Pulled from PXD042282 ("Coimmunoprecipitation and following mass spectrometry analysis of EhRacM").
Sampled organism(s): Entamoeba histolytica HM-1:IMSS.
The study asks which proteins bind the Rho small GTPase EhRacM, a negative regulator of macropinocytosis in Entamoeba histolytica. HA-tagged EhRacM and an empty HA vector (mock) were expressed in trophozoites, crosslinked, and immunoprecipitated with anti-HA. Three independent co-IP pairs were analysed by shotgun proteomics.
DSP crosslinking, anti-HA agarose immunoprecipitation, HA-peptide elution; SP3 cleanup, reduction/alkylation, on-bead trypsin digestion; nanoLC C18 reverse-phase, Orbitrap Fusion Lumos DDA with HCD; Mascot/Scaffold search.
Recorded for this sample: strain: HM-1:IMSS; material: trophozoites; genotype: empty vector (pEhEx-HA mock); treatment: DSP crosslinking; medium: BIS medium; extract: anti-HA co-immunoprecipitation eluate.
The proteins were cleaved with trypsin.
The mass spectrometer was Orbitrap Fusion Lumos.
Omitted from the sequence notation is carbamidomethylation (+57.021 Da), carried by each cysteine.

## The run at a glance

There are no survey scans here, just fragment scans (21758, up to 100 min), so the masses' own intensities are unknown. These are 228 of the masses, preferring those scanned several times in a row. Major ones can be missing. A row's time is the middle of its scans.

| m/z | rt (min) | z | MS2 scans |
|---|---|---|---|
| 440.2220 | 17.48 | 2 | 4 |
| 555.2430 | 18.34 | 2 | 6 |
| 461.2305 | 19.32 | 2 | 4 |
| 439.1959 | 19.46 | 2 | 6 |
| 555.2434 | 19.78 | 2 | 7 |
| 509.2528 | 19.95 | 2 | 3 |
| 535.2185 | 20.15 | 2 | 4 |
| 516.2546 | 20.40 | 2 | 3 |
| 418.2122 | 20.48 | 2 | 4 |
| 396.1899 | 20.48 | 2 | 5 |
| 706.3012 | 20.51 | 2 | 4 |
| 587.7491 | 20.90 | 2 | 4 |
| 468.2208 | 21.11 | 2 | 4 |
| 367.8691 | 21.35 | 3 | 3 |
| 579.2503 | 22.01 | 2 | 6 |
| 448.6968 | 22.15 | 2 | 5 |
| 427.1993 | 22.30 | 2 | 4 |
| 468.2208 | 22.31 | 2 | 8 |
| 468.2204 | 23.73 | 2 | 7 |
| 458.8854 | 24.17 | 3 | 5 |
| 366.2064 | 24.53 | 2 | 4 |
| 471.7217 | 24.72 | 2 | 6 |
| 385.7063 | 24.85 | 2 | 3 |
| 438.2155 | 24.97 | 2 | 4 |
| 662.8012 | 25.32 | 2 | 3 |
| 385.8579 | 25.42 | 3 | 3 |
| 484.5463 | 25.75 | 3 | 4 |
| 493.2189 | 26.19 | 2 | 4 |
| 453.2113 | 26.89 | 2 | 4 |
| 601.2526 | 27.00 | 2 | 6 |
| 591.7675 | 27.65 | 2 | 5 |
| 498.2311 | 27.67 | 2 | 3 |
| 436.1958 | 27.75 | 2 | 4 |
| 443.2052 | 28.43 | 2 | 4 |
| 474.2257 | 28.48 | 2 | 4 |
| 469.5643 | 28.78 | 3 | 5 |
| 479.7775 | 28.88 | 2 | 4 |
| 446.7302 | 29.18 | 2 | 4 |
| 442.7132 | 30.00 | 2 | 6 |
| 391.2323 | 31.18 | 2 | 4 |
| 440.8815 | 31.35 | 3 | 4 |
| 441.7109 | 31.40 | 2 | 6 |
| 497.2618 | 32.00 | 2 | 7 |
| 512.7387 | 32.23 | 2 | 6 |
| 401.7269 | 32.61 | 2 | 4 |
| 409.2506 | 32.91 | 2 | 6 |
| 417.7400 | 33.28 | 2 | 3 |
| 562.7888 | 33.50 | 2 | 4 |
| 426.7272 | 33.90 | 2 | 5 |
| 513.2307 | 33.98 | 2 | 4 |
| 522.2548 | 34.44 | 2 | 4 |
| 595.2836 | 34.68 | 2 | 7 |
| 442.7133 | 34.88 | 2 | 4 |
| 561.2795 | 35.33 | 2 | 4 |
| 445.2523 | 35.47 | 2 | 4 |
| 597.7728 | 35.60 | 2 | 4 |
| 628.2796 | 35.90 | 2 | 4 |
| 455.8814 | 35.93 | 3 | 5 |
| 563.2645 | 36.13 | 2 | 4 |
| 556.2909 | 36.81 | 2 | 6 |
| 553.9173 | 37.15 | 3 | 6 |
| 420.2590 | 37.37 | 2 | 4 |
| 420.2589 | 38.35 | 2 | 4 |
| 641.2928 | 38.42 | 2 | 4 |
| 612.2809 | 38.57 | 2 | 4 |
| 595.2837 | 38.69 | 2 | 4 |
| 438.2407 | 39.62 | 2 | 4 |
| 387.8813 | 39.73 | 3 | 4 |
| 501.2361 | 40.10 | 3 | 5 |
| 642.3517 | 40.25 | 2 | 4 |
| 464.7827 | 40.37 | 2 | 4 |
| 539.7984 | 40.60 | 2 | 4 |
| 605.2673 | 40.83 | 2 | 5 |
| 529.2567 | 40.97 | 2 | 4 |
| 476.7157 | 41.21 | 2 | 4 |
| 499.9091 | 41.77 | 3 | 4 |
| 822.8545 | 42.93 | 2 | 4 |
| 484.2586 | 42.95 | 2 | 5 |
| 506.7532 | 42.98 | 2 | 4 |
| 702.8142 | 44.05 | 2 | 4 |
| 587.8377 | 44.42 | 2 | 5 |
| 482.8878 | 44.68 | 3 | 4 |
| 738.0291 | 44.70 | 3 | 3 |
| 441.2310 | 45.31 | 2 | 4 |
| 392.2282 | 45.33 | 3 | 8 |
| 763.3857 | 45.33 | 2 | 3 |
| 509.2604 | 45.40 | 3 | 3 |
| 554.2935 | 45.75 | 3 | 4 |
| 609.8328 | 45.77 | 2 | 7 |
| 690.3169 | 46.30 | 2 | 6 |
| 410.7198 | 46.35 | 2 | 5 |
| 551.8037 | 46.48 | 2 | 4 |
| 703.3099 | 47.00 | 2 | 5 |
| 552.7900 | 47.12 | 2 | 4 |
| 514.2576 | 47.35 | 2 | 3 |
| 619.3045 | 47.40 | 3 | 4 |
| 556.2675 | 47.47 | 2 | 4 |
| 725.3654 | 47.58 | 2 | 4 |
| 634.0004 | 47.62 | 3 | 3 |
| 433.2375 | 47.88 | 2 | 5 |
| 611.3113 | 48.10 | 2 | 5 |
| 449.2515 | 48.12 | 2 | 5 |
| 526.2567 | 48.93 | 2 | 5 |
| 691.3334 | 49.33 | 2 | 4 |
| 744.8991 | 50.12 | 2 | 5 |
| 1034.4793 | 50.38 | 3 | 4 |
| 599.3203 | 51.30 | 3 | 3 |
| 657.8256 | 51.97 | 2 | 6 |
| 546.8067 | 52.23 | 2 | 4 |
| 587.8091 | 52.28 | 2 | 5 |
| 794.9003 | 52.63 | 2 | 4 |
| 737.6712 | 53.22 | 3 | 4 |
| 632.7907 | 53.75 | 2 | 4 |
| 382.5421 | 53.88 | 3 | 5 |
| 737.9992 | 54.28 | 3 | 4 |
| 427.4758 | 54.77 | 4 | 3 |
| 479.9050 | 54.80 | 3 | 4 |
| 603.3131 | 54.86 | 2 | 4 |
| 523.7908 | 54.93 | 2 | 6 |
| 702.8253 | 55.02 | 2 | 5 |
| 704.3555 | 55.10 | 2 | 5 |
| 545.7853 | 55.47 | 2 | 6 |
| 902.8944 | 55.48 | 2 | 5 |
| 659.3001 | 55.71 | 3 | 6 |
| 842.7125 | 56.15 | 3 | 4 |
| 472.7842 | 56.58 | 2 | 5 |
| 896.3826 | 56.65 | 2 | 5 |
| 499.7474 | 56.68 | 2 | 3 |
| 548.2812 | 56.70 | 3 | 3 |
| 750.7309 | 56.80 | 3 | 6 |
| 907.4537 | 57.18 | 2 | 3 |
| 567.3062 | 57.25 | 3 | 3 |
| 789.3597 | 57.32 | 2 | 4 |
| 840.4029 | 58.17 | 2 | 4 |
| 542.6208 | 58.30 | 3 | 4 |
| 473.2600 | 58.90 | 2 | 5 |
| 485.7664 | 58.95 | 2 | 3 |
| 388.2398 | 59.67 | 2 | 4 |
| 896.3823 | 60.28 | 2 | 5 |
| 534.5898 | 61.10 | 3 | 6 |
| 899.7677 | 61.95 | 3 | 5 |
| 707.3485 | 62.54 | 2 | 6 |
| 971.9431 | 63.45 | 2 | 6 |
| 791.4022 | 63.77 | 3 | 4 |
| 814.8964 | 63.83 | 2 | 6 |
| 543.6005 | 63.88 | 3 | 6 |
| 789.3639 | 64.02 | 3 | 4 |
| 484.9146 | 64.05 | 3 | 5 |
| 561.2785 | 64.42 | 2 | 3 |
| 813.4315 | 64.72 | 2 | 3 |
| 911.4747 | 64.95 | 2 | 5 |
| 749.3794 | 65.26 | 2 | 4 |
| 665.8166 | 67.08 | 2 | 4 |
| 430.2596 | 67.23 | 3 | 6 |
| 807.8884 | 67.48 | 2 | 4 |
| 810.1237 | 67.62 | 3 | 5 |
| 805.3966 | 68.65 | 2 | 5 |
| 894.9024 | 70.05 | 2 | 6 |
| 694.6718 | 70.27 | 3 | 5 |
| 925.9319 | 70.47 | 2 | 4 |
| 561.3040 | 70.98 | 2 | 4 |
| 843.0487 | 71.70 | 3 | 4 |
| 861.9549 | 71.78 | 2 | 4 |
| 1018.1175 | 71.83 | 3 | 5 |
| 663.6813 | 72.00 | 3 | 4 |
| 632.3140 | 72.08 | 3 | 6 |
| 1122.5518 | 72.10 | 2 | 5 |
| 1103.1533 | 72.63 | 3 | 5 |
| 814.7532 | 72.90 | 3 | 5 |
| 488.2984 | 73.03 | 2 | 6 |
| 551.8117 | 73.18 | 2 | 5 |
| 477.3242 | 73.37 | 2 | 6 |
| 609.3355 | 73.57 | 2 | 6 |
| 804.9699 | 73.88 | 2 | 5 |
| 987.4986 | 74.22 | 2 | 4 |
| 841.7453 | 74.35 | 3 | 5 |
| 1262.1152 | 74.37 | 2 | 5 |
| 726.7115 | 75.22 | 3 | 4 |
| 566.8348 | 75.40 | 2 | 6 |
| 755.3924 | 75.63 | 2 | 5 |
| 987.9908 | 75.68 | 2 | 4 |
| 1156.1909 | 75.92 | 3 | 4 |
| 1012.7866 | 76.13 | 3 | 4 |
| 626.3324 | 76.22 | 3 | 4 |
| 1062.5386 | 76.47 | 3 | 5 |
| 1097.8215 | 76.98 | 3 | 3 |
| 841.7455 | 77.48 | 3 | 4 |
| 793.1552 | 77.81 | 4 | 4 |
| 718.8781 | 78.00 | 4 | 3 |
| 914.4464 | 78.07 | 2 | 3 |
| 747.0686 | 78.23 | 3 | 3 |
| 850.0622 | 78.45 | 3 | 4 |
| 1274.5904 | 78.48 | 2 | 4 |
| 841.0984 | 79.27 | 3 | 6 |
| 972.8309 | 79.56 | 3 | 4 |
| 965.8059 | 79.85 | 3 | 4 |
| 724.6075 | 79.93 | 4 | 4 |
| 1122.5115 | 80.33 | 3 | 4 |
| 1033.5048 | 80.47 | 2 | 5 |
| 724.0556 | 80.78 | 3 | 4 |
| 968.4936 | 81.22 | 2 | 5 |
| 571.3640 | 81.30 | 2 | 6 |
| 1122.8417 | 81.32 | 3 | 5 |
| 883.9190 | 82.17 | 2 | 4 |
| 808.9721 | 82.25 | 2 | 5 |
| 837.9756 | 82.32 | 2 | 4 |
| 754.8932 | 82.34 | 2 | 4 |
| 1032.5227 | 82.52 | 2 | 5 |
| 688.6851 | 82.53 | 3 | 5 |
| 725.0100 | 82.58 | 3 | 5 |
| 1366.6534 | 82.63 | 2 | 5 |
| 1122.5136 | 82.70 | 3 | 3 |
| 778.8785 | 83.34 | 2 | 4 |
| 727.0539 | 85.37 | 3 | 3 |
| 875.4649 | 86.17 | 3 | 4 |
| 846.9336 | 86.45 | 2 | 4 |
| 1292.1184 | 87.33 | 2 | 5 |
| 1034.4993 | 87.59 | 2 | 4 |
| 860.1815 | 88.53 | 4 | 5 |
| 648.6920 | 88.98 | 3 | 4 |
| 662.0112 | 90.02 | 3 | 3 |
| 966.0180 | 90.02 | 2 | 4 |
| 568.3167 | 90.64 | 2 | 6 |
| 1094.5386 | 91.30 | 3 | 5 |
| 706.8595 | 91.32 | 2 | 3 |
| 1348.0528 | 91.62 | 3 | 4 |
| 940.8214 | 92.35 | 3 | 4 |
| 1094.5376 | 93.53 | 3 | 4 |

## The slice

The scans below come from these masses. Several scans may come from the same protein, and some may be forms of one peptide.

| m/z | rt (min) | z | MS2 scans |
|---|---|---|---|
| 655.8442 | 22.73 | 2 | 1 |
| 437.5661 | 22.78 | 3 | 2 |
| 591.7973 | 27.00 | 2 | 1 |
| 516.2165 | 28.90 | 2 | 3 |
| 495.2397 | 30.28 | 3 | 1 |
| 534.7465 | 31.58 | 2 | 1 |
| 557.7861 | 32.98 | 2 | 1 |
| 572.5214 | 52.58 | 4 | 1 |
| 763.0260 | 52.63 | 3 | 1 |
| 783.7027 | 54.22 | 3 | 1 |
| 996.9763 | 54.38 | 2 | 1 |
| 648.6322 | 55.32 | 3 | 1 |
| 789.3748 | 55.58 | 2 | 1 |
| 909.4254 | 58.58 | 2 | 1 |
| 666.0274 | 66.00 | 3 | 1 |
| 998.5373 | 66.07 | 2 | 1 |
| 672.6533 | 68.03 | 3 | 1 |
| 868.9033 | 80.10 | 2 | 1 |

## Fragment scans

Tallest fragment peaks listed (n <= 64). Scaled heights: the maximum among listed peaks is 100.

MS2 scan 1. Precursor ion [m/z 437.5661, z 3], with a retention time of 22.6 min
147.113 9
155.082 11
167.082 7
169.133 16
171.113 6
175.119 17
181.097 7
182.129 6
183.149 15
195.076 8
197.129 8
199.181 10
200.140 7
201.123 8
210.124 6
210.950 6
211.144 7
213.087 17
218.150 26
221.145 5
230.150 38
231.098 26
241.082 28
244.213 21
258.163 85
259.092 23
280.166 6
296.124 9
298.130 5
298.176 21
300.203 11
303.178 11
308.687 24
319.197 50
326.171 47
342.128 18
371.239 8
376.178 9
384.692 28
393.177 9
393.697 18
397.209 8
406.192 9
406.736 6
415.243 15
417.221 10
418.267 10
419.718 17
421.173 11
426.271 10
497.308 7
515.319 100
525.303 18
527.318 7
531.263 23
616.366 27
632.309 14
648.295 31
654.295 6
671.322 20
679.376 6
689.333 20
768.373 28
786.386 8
Fragment annotation: 175.119 -> y1, 303.178 -> y2, 417.221 -> y3, 531.263 -> y4, 632.309 -> y5, 689.333 -> y6, 786.386 -> y7, 393.697 -> y7^2, 200.140 -> b2, 525.303 -> b5, 679.376 -> b7, 671.322 -> y6-H2O, 768.373 -> y7-H2O, 384.692 -> y7-H2O^2, 182.129 -> b2-H2O, 280.166 -> b3-NH3, 197.129 -> b4-NH3^2, 497.308 -> a5, 326.171 -> int PLD, 397.209 -> int APLD
Top candidate: KAPLDPGTNNQR, probability 99%
Likely also present: EETPVTKA (2+, m/z 437.73): 218.150 -> y2, 259.092 -> b2, 319.197 -> y3, 418.267 -> y4, 515.319 -> y5, 616.366 -> y6

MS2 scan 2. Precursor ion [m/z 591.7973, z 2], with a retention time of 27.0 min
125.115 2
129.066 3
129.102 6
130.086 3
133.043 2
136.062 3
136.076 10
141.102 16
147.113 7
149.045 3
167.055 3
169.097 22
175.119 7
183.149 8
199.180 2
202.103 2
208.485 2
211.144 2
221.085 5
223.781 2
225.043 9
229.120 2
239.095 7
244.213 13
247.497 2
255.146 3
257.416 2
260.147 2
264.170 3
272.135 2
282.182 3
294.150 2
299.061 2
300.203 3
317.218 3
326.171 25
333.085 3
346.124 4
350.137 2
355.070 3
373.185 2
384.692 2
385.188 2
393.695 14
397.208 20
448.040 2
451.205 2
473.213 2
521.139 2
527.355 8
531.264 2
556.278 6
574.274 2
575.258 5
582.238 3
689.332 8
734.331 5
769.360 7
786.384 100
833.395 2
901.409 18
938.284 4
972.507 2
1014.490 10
Compared with scan 1, the neutral mass is about 128.10 Da lighter. Shared peaks include that scan's y1, y4, y6, y7 and y7^2. Moved by the same mass: scan 1's b5 to 397.208 (b4 here).
Fragment annotation: 175.119 -> y1, 531.264 -> y4, 689.332 -> y6, 786.384 -> y7, 393.695 -> y7^2, 901.409 -> y8, 451.205 -> y8^2, 1014.490 -> y9, 556.278 -> y10^2, 169.097 -> b2, 282.182 -> b3, 397.208 -> b4, 769.360 -> y7-NH3, 384.692 -> y7-H2O^2, 385.188 -> y7-NH3^2, 264.170 -> b3-H2O, 141.102 -> a2, 183.149 -> int PL-CO, 211.144 -> int PL, 229.120 -> int LD, 326.171 -> int PLD
Top candidate: APLDPGTNNQR, probability 99%

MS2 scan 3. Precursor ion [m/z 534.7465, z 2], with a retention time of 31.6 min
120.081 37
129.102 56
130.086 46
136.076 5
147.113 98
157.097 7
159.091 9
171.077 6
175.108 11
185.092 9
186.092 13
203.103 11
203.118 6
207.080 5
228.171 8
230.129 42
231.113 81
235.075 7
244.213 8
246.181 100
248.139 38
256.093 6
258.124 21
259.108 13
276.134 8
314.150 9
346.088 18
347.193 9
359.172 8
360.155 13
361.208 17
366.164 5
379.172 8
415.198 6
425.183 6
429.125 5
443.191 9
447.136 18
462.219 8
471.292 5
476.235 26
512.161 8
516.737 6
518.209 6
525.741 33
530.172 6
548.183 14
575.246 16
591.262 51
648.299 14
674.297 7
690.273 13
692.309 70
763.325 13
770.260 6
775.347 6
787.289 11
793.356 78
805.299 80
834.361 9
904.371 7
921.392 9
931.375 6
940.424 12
Fragment annotation: 147.113 -> y1, 246.181 -> y2, 361.208 -> y3, 476.235 -> y4, 591.262 -> y5, 692.309 -> y6, 793.356 -> y7, 940.424 -> y8, 276.134 -> b2, 129.102 -> y1-H2O, 130.086 -> y1-NH3, 228.171 -> y2-H2O, 674.297 -> y6-H2O, 775.347 -> y7-H2O, 258.124 -> b2-H2O, 259.108 -> b2-NH3, 359.172 -> b3-H2O, 360.155 -> b3-NH3, 575.246 -> b5-H2O, 690.273 -> b6-H2O, 805.299 -> b7-H2O, 904.371 -> b8-H2O, 248.139 -> a2, 525.741 -> prec-H2O^2, 175.108 -> int TT-CO, 185.092 -> int TT-H2O, 203.103 -> int TT, 346.088 -> int DDD, 447.136 -> int TDDD, 120.081 -> Imm-F
Top candidate: QFTTDDDVK, probability 99%
Likely also present: M[Oxidation]SADWDAEK (2+, m/z 534.72): 235.075 -> b2, 347.193 -> y3, 462.219 -> y4, 648.299 -> y5, 763.325 -> y6, 834.361 -> y7, 921.392 -> y8

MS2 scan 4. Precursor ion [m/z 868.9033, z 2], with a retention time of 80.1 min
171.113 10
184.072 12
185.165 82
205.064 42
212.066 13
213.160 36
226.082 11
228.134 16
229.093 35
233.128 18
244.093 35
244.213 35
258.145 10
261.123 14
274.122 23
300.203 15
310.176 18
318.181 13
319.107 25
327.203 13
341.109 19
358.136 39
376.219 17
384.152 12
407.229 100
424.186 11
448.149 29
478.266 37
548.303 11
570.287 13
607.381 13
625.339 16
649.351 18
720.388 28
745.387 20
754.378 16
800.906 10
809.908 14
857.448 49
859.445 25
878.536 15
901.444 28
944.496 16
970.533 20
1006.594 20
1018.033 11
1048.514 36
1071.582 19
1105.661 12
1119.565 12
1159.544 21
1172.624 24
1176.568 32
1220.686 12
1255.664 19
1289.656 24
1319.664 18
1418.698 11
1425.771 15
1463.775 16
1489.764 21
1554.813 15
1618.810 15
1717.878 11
Fragment annotation: 310.176 -> y2, 407.229 -> y3, 478.266 -> y4, 625.339 -> y5, 754.378 -> y6, 901.444 -> y7, 1048.514 -> y8, 1176.568 -> y9, 1289.656 -> y10, 1418.698 -> y11, 205.064 -> b2, 319.107 -> b3, 448.149 -> b4, 1159.544 -> y9-NH3, 384.152 -> b4-CH4SO, 424.186 -> int FFE
Top candidate: M[Oxidation]GNELQFFEFAPYK, probability 99%
Likely also present: VINNEFGIVEGLM[Oxidation]TTIHATTATQK (3+, m/z 868.78): 213.160 -> b2, 327.203 -> b3, 376.219 -> y3, 548.303 -> y5, 570.287 -> b5, 649.351 -> y6, 720.388 -> y7, 857.448 -> y8, 970.533 -> y9, 1071.582 -> y10, 1172.624 -> y11, 1319.664 -> y12, 1489.764 -> y14, 1618.810 -> y15, 1717.878 -> y16

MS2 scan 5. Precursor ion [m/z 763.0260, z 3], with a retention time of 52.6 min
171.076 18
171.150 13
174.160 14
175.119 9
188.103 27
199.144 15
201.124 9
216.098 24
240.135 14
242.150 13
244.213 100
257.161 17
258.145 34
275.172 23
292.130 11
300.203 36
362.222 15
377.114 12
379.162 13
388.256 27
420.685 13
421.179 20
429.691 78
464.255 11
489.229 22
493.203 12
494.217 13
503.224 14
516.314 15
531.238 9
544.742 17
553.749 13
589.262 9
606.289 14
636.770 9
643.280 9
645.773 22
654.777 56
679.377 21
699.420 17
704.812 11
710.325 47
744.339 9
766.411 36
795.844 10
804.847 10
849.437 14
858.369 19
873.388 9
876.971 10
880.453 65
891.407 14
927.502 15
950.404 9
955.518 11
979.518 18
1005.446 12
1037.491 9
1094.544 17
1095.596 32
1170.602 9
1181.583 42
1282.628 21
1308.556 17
Fragment annotation: 275.172 -> y2, 388.256 -> y3, 516.314 -> y4, 679.377 -> y5, 766.411 -> y6, 880.453 -> y7, 979.518 -> y8, 1094.544 -> y9, 1181.583 -> y10, 1282.628 -> y11, 216.098 -> b2, 606.289 -> b5, 858.369 -> b7, 429.691 -> b7^2, 1005.446 -> b8, 503.224 -> b8^2, 553.749 -> b9^2, 1308.556 -> b11, 654.777 -> b11^2, 804.847 -> b14^2, 950.404 -> b16^2, 257.161 -> y2-H2O, 258.145 -> y2-NH3, 589.262 -> b5-NH3, 420.685 -> b7-H2O^2, 421.179 -> b7-NH3^2, 494.217 -> b8-H2O^2, 544.742 -> b9-H2O^2, 645.773 -> b11-H2O^2, 795.844 -> b14-H2O^2, 188.103 -> a2, 242.150 -> int QI, 292.130 -> int YQ, 379.162 -> int SYQ, 493.203 -> int NSYQ
Top candidate: NTKFDHDFTSDVNSYQIQK, probability 99%

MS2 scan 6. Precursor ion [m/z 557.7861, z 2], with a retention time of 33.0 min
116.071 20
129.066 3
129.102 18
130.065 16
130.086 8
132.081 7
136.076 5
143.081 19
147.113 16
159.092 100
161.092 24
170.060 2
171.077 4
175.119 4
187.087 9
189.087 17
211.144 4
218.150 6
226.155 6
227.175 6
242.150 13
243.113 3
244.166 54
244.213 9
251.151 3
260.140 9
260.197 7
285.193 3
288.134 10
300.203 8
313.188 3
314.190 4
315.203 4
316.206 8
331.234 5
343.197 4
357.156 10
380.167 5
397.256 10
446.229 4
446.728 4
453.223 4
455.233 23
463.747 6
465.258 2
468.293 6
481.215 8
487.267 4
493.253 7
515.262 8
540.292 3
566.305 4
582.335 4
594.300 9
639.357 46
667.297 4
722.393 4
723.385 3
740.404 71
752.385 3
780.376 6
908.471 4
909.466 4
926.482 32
Fragment annotation: 147.113 -> y1, 260.197 -> y2, 397.256 -> y3, 468.293 -> y4, 582.335 -> y5, 639.357 -> y6, 740.404 -> y7, 926.482 -> y8, 463.747 -> y8^2, 189.087 -> b2, 129.102 -> y1-H2O, 130.086 -> y1-NH3, 722.393 -> y7-H2O, 723.385 -> y7-NH3, 908.471 -> y8-H2O, 909.466 -> y8-NH3, 455.233 -> y8-NH3^2, 171.077 -> b2-H2O, 357.156 -> b3-H2O, 161.092 -> a2, 251.151 -> int HL, 260.140 -> int TW-CO, 288.134 -> int TW, 380.167 -> int GNAH, 159.092 -> Imm-W
Top candidate: STWTGNAHLK, probability 99%

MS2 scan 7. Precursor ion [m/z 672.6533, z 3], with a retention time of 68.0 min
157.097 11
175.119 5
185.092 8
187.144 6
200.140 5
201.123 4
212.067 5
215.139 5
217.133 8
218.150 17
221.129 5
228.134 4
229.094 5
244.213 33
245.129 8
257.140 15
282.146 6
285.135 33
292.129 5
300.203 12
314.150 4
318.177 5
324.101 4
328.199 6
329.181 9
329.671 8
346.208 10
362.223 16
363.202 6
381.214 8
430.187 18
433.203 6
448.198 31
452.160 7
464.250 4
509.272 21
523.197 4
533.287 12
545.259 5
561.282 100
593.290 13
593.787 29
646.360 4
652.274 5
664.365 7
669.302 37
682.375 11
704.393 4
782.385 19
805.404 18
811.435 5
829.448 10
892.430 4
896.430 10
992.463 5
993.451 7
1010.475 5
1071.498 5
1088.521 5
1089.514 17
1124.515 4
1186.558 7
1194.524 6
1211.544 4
Fragment annotation: 218.150 -> y2, 346.208 -> y3, 509.272 -> y4, 669.302 -> y5, 782.385 -> y6, 896.430 -> y7, 1010.475 -> y8, 1124.515 -> y9, 1211.544 -> y10, 285.135 -> b2, 448.198 -> b3, 561.282 -> b4, 329.671 -> b5^2, 805.404 -> b6, 892.430 -> b7, 200.140 -> y2-H2O, 201.123 -> y2-NH3, 328.199 -> y3-H2O, 329.181 -> y3-NH3, 652.274 -> y5-NH3, 993.451 -> y8-NH3, 1194.524 -> y10-NH3, 430.187 -> b3-H2O, 257.140 -> a2, 533.287 -> a4, 217.133 -> int PF-CO, 228.134 -> int NL, 229.094 -> int NN, 245.129 -> int PF, 292.129 -> int YQ, 324.101 -> int CY, 452.160 -> int CYQ, 523.197 -> int CYQA
Top candidate: HFYLPFSNNNLCYQAK, probability 99%

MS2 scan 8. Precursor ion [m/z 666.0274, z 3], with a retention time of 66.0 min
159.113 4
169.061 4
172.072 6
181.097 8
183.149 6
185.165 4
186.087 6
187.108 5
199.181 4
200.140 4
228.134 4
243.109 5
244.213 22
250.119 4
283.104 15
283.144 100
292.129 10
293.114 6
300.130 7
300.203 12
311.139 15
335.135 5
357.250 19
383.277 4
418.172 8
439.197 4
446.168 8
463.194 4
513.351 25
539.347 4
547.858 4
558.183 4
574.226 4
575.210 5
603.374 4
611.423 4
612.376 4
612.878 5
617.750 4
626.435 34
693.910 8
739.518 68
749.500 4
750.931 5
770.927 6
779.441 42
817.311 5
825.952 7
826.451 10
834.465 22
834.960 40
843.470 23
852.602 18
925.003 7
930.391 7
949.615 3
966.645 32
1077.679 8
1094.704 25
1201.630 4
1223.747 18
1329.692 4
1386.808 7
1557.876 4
Fragment annotation: 357.250 -> y3, 513.351 -> y4, 626.435 -> y5, 739.518 -> y6, 852.602 -> y7, 966.645 -> y8, 1094.704 -> y9, 547.858 -> y9^2, 1223.747 -> y10, 612.376 -> y10^2, 1386.808 -> y11, 693.910 -> y11^2, 750.931 -> y12^2, 1557.876 -> y13, 779.441 -> y13^2, 843.470 -> y14^2, 925.003 -> y15^2, 311.139 -> b2, 439.197 -> b3, 949.615 -> y8-NH3, 1077.679 -> y9-NH3, 539.347 -> y9-NH3^2, 603.374 -> y10-H2O^2, 770.927 -> y13-NH3^2, 834.465 -> y14-H2O^2, 834.960 -> y14-NH3^2, 283.144 -> a2, 172.072 -> int GN, 186.087 -> int QG, 200.140 -> int NI-CO, 228.134 -> int NI, 243.109 -> int QN, 292.129 -> int YQ, 293.114 -> int YE, 300.130 -> int QGN, 335.135 -> int GNY, 383.277 -> int LLR, 463.194 -> int YQGN, 612.878 -> y10^2 iso1
Top candidate: FYQGNYEQNILLRPLK, probability 99%

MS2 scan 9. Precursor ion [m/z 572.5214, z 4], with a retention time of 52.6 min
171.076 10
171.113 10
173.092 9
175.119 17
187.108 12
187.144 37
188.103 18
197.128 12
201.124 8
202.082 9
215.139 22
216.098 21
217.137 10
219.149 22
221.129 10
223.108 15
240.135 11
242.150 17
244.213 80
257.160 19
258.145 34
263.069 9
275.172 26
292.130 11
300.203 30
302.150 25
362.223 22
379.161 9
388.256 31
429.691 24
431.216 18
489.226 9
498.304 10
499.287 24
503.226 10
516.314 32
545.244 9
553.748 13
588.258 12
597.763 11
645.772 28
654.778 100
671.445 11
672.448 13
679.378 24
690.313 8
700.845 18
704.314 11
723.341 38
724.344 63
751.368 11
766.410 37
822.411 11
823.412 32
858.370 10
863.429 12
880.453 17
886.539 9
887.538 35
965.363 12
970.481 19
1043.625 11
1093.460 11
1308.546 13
Same neutral mass as scan 5, in a different charge state and at about the same time. Recurring here: scan 5's b11, b11^2, y2, y3, y4, y5, y6 and y7.
Fragment annotation: 275.172 -> y2, 388.256 -> y3, 516.314 -> y4, 679.378 -> y5, 766.410 -> y6, 880.453 -> y7, 216.098 -> b2, 858.370 -> b7, 429.691 -> b7^2, 503.226 -> b8^2, 553.748 -> b9^2, 1308.546 -> b11, 654.778 -> b11^2, 704.314 -> b12^2, 257.160 -> y2-H2O, 258.145 -> y2-NH3, 498.304 -> y4-H2O, 499.287 -> y4-NH3, 863.429 -> y7-NH3, 588.258 -> b10-H2O^2, 645.772 -> b11-H2O^2, 188.103 -> a2, 379.161 -> int SYQ
Top candidate: NTKFDHDFTSDVNSYQIQK, probability 99%

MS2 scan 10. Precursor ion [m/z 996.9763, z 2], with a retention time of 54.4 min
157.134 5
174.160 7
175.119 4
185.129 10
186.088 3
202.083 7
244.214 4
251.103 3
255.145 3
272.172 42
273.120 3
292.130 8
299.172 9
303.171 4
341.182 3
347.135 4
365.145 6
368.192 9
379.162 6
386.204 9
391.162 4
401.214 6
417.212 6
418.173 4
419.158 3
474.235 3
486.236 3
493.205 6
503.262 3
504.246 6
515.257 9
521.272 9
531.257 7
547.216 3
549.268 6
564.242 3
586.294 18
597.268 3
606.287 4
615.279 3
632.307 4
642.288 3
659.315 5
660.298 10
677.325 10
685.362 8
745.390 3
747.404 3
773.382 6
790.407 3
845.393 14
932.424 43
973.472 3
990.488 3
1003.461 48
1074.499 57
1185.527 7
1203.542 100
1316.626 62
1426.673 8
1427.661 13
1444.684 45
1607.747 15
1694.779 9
Fragment annotation: 175.119 -> y1, 272.172 -> y2, 401.214 -> y3, 515.257 -> y4, 586.294 -> y5, 685.362 -> y6, 845.393 -> y7, 932.424 -> y8, 1003.461 -> y9, 1074.499 -> y10, 1203.542 -> y11, 1316.626 -> y12, 1444.684 -> y13, 1607.747 -> y14, 1694.779 -> y15, 185.129 -> b2, 299.172 -> b3, 386.204 -> b4, 549.268 -> b5, 677.325 -> b6, 790.407 -> b7, 990.488 -> b9, 255.145 -> y2-NH3, 1185.527 -> y11-H2O, 1426.673 -> y13-H2O, 1427.661 -> y13-NH3, 368.192 -> b4-H2O, 531.257 -> b5-H2O, 659.315 -> b6-H2O, 660.298 -> b6-NH3, 773.382 -> b7-NH3, 157.134 -> a2, 521.272 -> a5, 186.088 -> int AN, 202.083 -> int NS, 251.103 -> int SY, 273.120 -> int ANS, 292.130 -> int YQ, 347.135 -> int NSY-H2O, 365.145 -> int NSY, 379.162 -> int SYQ, 418.173 -> int ASCV, 493.205 -> int NSYQ
Top candidate: LANSYQIEAASCVANEPR, probability 99%

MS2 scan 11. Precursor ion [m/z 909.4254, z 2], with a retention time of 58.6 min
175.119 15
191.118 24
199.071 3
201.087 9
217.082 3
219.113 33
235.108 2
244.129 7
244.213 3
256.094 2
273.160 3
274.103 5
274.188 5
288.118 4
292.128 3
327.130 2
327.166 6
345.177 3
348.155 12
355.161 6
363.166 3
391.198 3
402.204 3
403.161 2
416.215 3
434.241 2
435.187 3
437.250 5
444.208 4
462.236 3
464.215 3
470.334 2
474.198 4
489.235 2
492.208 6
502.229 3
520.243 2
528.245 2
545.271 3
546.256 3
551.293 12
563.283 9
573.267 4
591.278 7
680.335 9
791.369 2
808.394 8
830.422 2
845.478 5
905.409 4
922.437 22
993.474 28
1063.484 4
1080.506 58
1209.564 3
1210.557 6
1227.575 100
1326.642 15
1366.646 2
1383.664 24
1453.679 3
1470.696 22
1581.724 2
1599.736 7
Fragment annotation: 175.119 -> y1, 274.188 -> y2, 437.250 -> y3, 551.293 -> y4, 680.335 -> y5, 808.394 -> y6, 922.437 -> y7, 993.474 -> y8, 1080.506 -> y9, 1227.575 -> y10, 1326.642 -> y11, 1383.664 -> y12, 1470.696 -> y13, 1599.736 -> y14, 219.113 -> b2, 348.155 -> b3, 435.187 -> b4, 492.208 -> b5, 591.278 -> b6, 791.369 -> y6-NH3, 905.409 -> y7-NH3, 1063.484 -> y9-NH3, 1209.564 -> y10-H2O, 1210.557 -> y10-NH3, 1366.646 -> y12-NH3, 1453.679 -> y13-NH3, 1581.724 -> y14-H2O, 474.198 -> b5-H2O, 573.267 -> b6-H2O, 191.118 -> a2, 464.215 -> a5, 563.283 -> a6, 199.071 -> int ES-H2O, 201.087 -> int AE, 217.082 -> int ES, 235.108 -> int FS, 244.129 -> int SGV, 256.094 -> int ESG-H2O, 274.103 -> int ESG, 288.118 -> int AES, 391.198 -> int SGVF
Top candidate: FAESGVFSANQENYVR, probability 99%

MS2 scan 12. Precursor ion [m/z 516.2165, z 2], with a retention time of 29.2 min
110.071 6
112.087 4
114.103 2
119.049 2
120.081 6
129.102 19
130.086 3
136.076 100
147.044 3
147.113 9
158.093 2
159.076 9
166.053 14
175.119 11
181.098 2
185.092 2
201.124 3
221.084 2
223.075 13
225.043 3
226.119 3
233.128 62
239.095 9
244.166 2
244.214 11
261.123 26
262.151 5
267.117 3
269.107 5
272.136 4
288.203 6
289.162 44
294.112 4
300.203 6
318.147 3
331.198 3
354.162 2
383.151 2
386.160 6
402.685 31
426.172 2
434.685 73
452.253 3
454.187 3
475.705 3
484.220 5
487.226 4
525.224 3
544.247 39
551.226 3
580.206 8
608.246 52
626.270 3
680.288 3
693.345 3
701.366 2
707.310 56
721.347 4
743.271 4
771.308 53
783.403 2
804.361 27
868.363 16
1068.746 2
Fragment annotation: 175.119 -> y1, 289.162 -> y2, 551.226 -> y4, 608.246 -> y5, 771.308 -> y6, 386.160 -> y6^2, 868.363 -> y7, 434.685 -> y7^2, 261.123 -> b2, 743.271 -> b6, 158.093 -> y1-NH3, 272.136 -> y2-NH3, 487.226 -> y4-CH4SO, 544.247 -> y5-CH4SO, 707.310 -> y6-CH4SO, 354.162 -> y6-CH4SO^2, 804.361 -> y7-CH4SO, 402.685 -> y7-CH4SO^2, 426.172 -> y7-NH3^2, 233.128 -> a2, 484.220 -> prec-CH4SO^2, 318.147 -> int PYG, 580.206 -> int PYGM[Oxidation]D, 112.087 -> Imm-R-NH3, 136.076 -> Imm-Y
Top candidate: YPYGM[Oxidation]DNR, probability 99%

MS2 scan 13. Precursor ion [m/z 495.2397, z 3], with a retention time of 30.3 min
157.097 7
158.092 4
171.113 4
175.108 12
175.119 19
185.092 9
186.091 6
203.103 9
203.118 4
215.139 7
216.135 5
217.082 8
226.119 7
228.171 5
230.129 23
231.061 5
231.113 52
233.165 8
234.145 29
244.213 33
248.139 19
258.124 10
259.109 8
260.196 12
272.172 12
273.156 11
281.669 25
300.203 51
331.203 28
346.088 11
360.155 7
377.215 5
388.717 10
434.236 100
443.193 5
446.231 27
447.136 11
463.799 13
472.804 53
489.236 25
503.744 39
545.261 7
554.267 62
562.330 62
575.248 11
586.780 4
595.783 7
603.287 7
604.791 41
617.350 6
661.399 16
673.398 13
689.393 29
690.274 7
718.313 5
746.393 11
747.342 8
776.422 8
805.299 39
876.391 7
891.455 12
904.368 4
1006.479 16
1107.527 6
Against scan 3, this peptide measures about 415.22 Da heavier. Shifted by that mass: that scan's y1 to 562.330 (y5 here), y2 to 661.399 (y6 here), y3 to 776.422 (y7 here), y4 to 891.455 (y8 here), y5 to 1006.479 (y9 here).
Fragment annotation: 175.119 -> y1, 377.215 -> y3, 434.236 -> y4, 562.330 -> y5, 281.669 -> y5^2, 661.399 -> y6, 331.203 -> y6^2, 776.422 -> y7, 388.717 -> y7^2, 891.455 -> y8, 446.231 -> y8^2, 1006.479 -> y9, 503.744 -> y9^2, 1107.527 -> y10, 554.267 -> y10^2, 604.791 -> y11^2, 158.092 -> y1-NH3, 273.156 -> y5-NH3^2, 545.261 -> y10-H2O^2, 595.783 -> y11-H2O^2, 258.124 -> b2-H2O, 259.109 -> b2-NH3, 360.155 -> b3-NH3, 575.248 -> b5-H2O, 690.274 -> b6-H2O, 805.299 -> b7-H2O, 904.368 -> b8-H2O, 248.139 -> a2, 489.236 -> prec-H2O^3, 175.108 -> int TT-CO, 185.092 -> int TT-H2O, 203.103 -> int TT, 217.082 -> int TD, 228.171 -> int VK, 231.061 -> int DD, 346.088 -> int DDD, 447.136 -> int TDDD
Top candidate: QFTTDDDVKGTTR, probability 99%

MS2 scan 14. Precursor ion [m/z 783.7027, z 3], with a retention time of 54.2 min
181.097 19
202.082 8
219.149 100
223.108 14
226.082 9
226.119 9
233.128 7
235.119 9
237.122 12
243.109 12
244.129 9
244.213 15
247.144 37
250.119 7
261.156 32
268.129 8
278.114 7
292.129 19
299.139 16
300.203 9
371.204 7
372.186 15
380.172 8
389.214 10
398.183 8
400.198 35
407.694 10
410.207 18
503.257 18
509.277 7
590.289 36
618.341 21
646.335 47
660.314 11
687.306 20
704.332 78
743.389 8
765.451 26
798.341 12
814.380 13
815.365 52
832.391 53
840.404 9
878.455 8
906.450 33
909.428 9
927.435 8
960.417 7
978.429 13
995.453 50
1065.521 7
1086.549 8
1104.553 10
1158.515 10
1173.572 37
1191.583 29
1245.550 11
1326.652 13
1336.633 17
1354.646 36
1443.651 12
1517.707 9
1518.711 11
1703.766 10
Fragment annotation: 261.156 -> y2, 389.214 -> y3, 503.257 -> y4, 590.289 -> y5, 704.332 -> y6, 832.391 -> y7, 995.453 -> y8, 1158.515 -> y9, 1245.550 -> y10, 1443.651 -> y12, 1703.766 -> y14, 247.144 -> b2, 410.207 -> b3, 509.277 -> b4, 646.335 -> b5, 743.389 -> b6, 906.450 -> b7, 1104.553 -> b9, 1191.583 -> b10, 1354.646 -> b11, 1517.707 -> b12, 244.129 -> y2-NH3, 371.204 -> y3-H2O, 372.186 -> y3-NH3, 687.306 -> y6-NH3, 814.380 -> y7-H2O, 815.365 -> y7-NH3, 407.694 -> y7-H2O^2, 978.429 -> y8-NH3, 1086.549 -> b9-H2O, 1173.572 -> b10-H2O, 1336.633 -> b11-H2O, 219.149 -> a2, 618.341 -> a5, 878.455 -> a7, 1326.652 -> a11, 202.082 -> int NS, 235.119 -> int HP, 243.109 -> int QN, 292.129 -> int YQ, 398.183 -> int HPY, 400.198 -> int YVH, 1518.711 -> b12 iso1
Top candidate: FVYVHPYPTSYYQNSNQNK, probability 99%

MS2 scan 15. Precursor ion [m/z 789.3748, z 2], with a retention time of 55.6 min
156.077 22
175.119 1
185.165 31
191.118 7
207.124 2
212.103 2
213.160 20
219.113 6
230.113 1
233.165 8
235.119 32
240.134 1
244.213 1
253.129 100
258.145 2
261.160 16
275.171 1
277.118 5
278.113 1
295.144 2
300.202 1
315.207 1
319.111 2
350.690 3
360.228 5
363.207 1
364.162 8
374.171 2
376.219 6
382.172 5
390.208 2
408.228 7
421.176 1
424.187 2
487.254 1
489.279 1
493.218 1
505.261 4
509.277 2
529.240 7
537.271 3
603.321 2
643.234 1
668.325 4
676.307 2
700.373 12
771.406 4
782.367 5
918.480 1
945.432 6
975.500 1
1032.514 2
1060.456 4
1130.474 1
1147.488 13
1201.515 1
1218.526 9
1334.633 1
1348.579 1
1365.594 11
Fragment annotation: 275.171 -> y2, 376.219 -> y3, 505.261 -> y4, 668.325 -> y5, 782.367 -> y6, 945.432 -> y7, 1060.456 -> y8, 1147.488 -> y9, 1218.526 -> y10, 1365.594 -> y11, 213.160 -> b2, 360.228 -> b3, 258.145 -> y2-NH3, 487.254 -> y4-H2O, 1348.579 -> y11-NH3, 185.165 -> a2
Top candidate: VIFASDYNYETQK, probability 99%

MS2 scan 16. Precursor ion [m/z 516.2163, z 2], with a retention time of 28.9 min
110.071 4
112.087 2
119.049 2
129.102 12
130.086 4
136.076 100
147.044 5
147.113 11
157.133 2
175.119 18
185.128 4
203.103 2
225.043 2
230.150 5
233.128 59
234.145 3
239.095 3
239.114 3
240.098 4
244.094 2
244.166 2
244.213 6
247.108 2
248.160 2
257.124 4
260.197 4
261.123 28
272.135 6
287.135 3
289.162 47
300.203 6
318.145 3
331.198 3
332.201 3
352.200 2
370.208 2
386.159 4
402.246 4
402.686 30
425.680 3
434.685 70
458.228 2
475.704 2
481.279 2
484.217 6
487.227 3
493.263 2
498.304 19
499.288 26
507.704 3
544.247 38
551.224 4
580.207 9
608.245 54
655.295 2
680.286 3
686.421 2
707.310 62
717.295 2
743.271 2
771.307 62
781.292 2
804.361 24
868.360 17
The same precursor as scan 12 and at about the same time. Recurring here: that scan's y1, y2, y4, y5, y6, y6^2, y7 and y7^2.
Fragment annotation: 175.119 -> y1, 289.162 -> y2, 551.224 -> y4, 608.245 -> y5, 771.307 -> y6, 386.159 -> y6^2, 868.360 -> y7, 434.685 -> y7^2, 261.123 -> b2, 743.271 -> b6, 272.135 -> y2-NH3, 487.227 -> y4-CH4SO, 544.247 -> y5-CH4SO, 707.310 -> y6-CH4SO, 804.361 -> y7-CH4SO, 402.686 -> y7-CH4SO^2, 425.680 -> y7-H2O^2, 233.128 -> a2, 484.217 -> prec-CH4SO^2, 507.704 -> prec-NH3^2, 318.145 -> int PYG, 580.207 -> int PYGM[Oxidation]D, 112.087 -> Imm-R-NH3, 136.076 -> Imm-Y
Top candidate: YPYGM[Oxidation]DNR, probability 99%

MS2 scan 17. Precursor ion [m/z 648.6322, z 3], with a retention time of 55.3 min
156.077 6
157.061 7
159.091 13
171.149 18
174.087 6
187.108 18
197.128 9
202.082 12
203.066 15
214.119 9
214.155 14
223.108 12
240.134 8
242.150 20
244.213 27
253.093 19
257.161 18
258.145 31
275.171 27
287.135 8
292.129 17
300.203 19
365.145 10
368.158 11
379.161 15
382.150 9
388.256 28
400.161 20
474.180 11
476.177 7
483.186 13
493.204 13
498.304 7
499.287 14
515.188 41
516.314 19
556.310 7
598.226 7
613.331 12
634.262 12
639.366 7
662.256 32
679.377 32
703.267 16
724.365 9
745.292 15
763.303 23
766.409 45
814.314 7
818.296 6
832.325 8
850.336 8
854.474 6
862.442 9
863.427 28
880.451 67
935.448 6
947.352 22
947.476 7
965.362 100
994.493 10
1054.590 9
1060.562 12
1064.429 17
Relative to scan 5, this peptide measures about 343.18 Da lighter. Shared peaks include scan 5's y2, y3, y4, y5, y6 and y7. Moved by the same mass, divided by the ion's charge: that scan's b7 to 515.188 (b4 here), b8 to 662.256 (b5 here), b11 to 965.362 (b8 here), b11^2 to 483.186 (b8^2 here).
Fragment annotation: 275.171 -> y2, 388.256 -> y3, 516.314 -> y4, 679.377 -> y5, 766.409 -> y6, 880.451 -> y7, 400.161 -> b3, 515.188 -> b4, 662.256 -> b5, 763.303 -> b6, 850.336 -> b7, 965.362 -> b8, 483.186 -> b8^2, 1064.429 -> b9, 257.161 -> y2-H2O, 258.145 -> y2-NH3, 498.304 -> y4-H2O, 499.287 -> y4-NH3, 862.442 -> y7-H2O, 863.427 -> y7-NH3, 745.292 -> b6-H2O, 832.325 -> b7-H2O, 947.352 -> b8-H2O, 474.180 -> b8-H2O^2, 634.262 -> a5, 174.087 -> int NS-CO, 202.082 -> int NS, 203.066 -> int SD, 214.119 -> int VN, 214.155 -> int QI-CO, 242.150 -> int QI, 253.093 -> int DH, 292.129 -> int YQ, 365.145 -> int NSY, 379.161 -> int SYQ, 493.204 -> int NSYQ
Top candidate: FDHDFTSDVNSYQIQK, probability 99%

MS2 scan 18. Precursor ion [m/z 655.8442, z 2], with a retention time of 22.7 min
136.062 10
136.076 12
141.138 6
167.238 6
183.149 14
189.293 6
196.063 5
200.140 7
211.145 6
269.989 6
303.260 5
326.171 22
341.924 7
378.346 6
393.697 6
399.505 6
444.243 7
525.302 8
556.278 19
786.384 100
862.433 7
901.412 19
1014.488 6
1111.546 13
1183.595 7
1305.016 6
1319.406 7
The same neutral mass as scan 1, at another charge and at about the same time. Recurring here: scan 1's b2, b5, y7 and y7^2.
Fragment annotation: 786.384 -> y7, 393.697 -> y7^2, 901.412 -> y8, 1014.488 -> y9, 1111.546 -> y10, 556.278 -> y10^2, 200.140 -> b2, 525.302 -> b5, 183.149 -> int PL-CO, 211.145 -> int PL, 326.171 -> int PLD
Top candidate: KAPLDPGTNNQR, probability 90%

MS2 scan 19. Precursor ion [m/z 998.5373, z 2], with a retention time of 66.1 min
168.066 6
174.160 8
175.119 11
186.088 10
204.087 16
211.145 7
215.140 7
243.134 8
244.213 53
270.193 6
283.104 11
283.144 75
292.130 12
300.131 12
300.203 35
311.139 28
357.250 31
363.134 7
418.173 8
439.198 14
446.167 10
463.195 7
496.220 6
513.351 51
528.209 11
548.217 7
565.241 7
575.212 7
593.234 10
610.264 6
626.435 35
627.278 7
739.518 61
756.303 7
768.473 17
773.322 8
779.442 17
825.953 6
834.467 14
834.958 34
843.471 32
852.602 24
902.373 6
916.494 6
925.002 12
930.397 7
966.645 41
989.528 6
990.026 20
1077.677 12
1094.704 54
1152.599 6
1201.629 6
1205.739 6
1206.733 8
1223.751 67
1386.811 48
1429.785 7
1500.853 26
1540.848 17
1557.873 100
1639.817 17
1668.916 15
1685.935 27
Same neutral mass as scan 8, at another charge and at about the same time. Recurring here: scan 8's y8, y9, y10, y11, y13, y13^2, y14^2 and y15^2.
Fragment annotation: 357.250 -> y3, 513.351 -> y4, 626.435 -> y5, 739.518 -> y6, 852.602 -> y7, 966.645 -> y8, 1094.704 -> y9, 1223.751 -> y10, 1386.811 -> y11, 1500.853 -> y12, 1557.873 -> y13, 779.442 -> y13^2, 1685.935 -> y14, 843.471 -> y14^2, 925.002 -> y15^2, 311.139 -> b2, 439.198 -> b3, 496.220 -> b4, 610.264 -> b5, 773.322 -> b6, 902.373 -> b7, 1639.817 -> b13, 1077.677 -> y9-NH3, 1205.739 -> y10-H2O, 1540.848 -> y13-NH3, 1668.916 -> y14-NH3, 834.467 -> y14-H2O^2, 834.958 -> y14-NH3^2, 593.234 -> b5-NH3, 756.303 -> b6-NH3, 283.144 -> a2, 989.528 -> prec-H2O^2, 990.026 -> prec-NH3^2, 186.088 -> int QG, 211.145 -> int PL, 270.193 -> int LR, 292.130 -> int YQ, 300.131 -> int QGN, 463.195 -> int YQGN, 1206.733 -> y10-H2O iso1
Top candidate: FYQGNYEQNILLRPLK, probability 99%

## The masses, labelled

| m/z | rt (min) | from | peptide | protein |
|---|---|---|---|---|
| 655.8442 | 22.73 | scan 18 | KAPLDPGTNNQR | Gal/GalNAc lectin light subunit (C4LT47) |
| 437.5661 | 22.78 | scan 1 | KAPLDPGTNNQR | Gal/GalNAc lectin light subunit (C4LT47) |
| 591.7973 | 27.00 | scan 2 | APLDPGTNNQR | Gal/GalNAc lectin light subunit (C4LT47) |
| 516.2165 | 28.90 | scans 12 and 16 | YPYGM[Oxidation]DNR | Gal/GalNAc lectin light subunit (C4LT47) |
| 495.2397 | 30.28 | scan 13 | QFTTDDDVKGTTR | Gal/GalNAc lectin light subunit (C4LT47) |
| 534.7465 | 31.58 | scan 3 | QFTTDDDVK | Gal/GalNAc lectin light subunit (C4LT47) |
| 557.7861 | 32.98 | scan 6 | STWTGNAHLK | Gal/GalNAc lectin light subunit (C4LT47) |
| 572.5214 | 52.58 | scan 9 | NTKFDHDFTSDVNSYQIQK | Gal/GalNAc lectin light subunit (C4LT47) |
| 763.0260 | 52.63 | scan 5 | NTKFDHDFTSDVNSYQIQK | Gal/GalNAc lectin light subunit (C4LT47) |
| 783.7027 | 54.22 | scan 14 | FVYVHPYPTSYYQNSNQNK | Gal/GalNAc lectin light subunit (C4LT47) |
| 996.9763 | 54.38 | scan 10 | LANSYQIEAASCVANEPR | Gal/GalNAc lectin light subunit (C4LT47) |
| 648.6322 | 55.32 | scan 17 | FDHDFTSDVNSYQIQK | Gal/GalNAc lectin light subunit (C4LT47) |
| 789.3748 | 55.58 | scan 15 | VIFASDYNYETQK | Gal/GalNAc lectin light subunit (C4LT47) |
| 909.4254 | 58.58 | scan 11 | FAESGVFSANQENYVR | Gal/GalNAc lectin light subunit (C4LT47) |
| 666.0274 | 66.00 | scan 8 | FYQGNYEQNILLRPLK | Gal/GalNAc lectin light subunit (C4LT47) |
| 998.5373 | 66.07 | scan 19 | FYQGNYEQNILLRPLK | Gal/GalNAc lectin light subunit (C4LT47) |
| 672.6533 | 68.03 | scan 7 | HFYLPFSNNNLCYQAK | Gal/GalNAc lectin light subunit (C4LT47) |
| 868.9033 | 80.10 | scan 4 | M[Oxidation]GNELQFFEFAPYK | Gal/GalNAc lectin light subunit (C4LT47) |

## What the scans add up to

- Scans 1, 2, 3, 4, 5, 6, 7, 8, 9, 10, 11, 12, 13, 14, 15, 16, 17, 18 and 19: 15 peptides of Gal/GalNAc lectin light subunit (EHI_148790, C4LT47). These scans cover residues 26-68, 77-102, 117-146, 176-206, 213-228 and 235-262 of its 270 residues.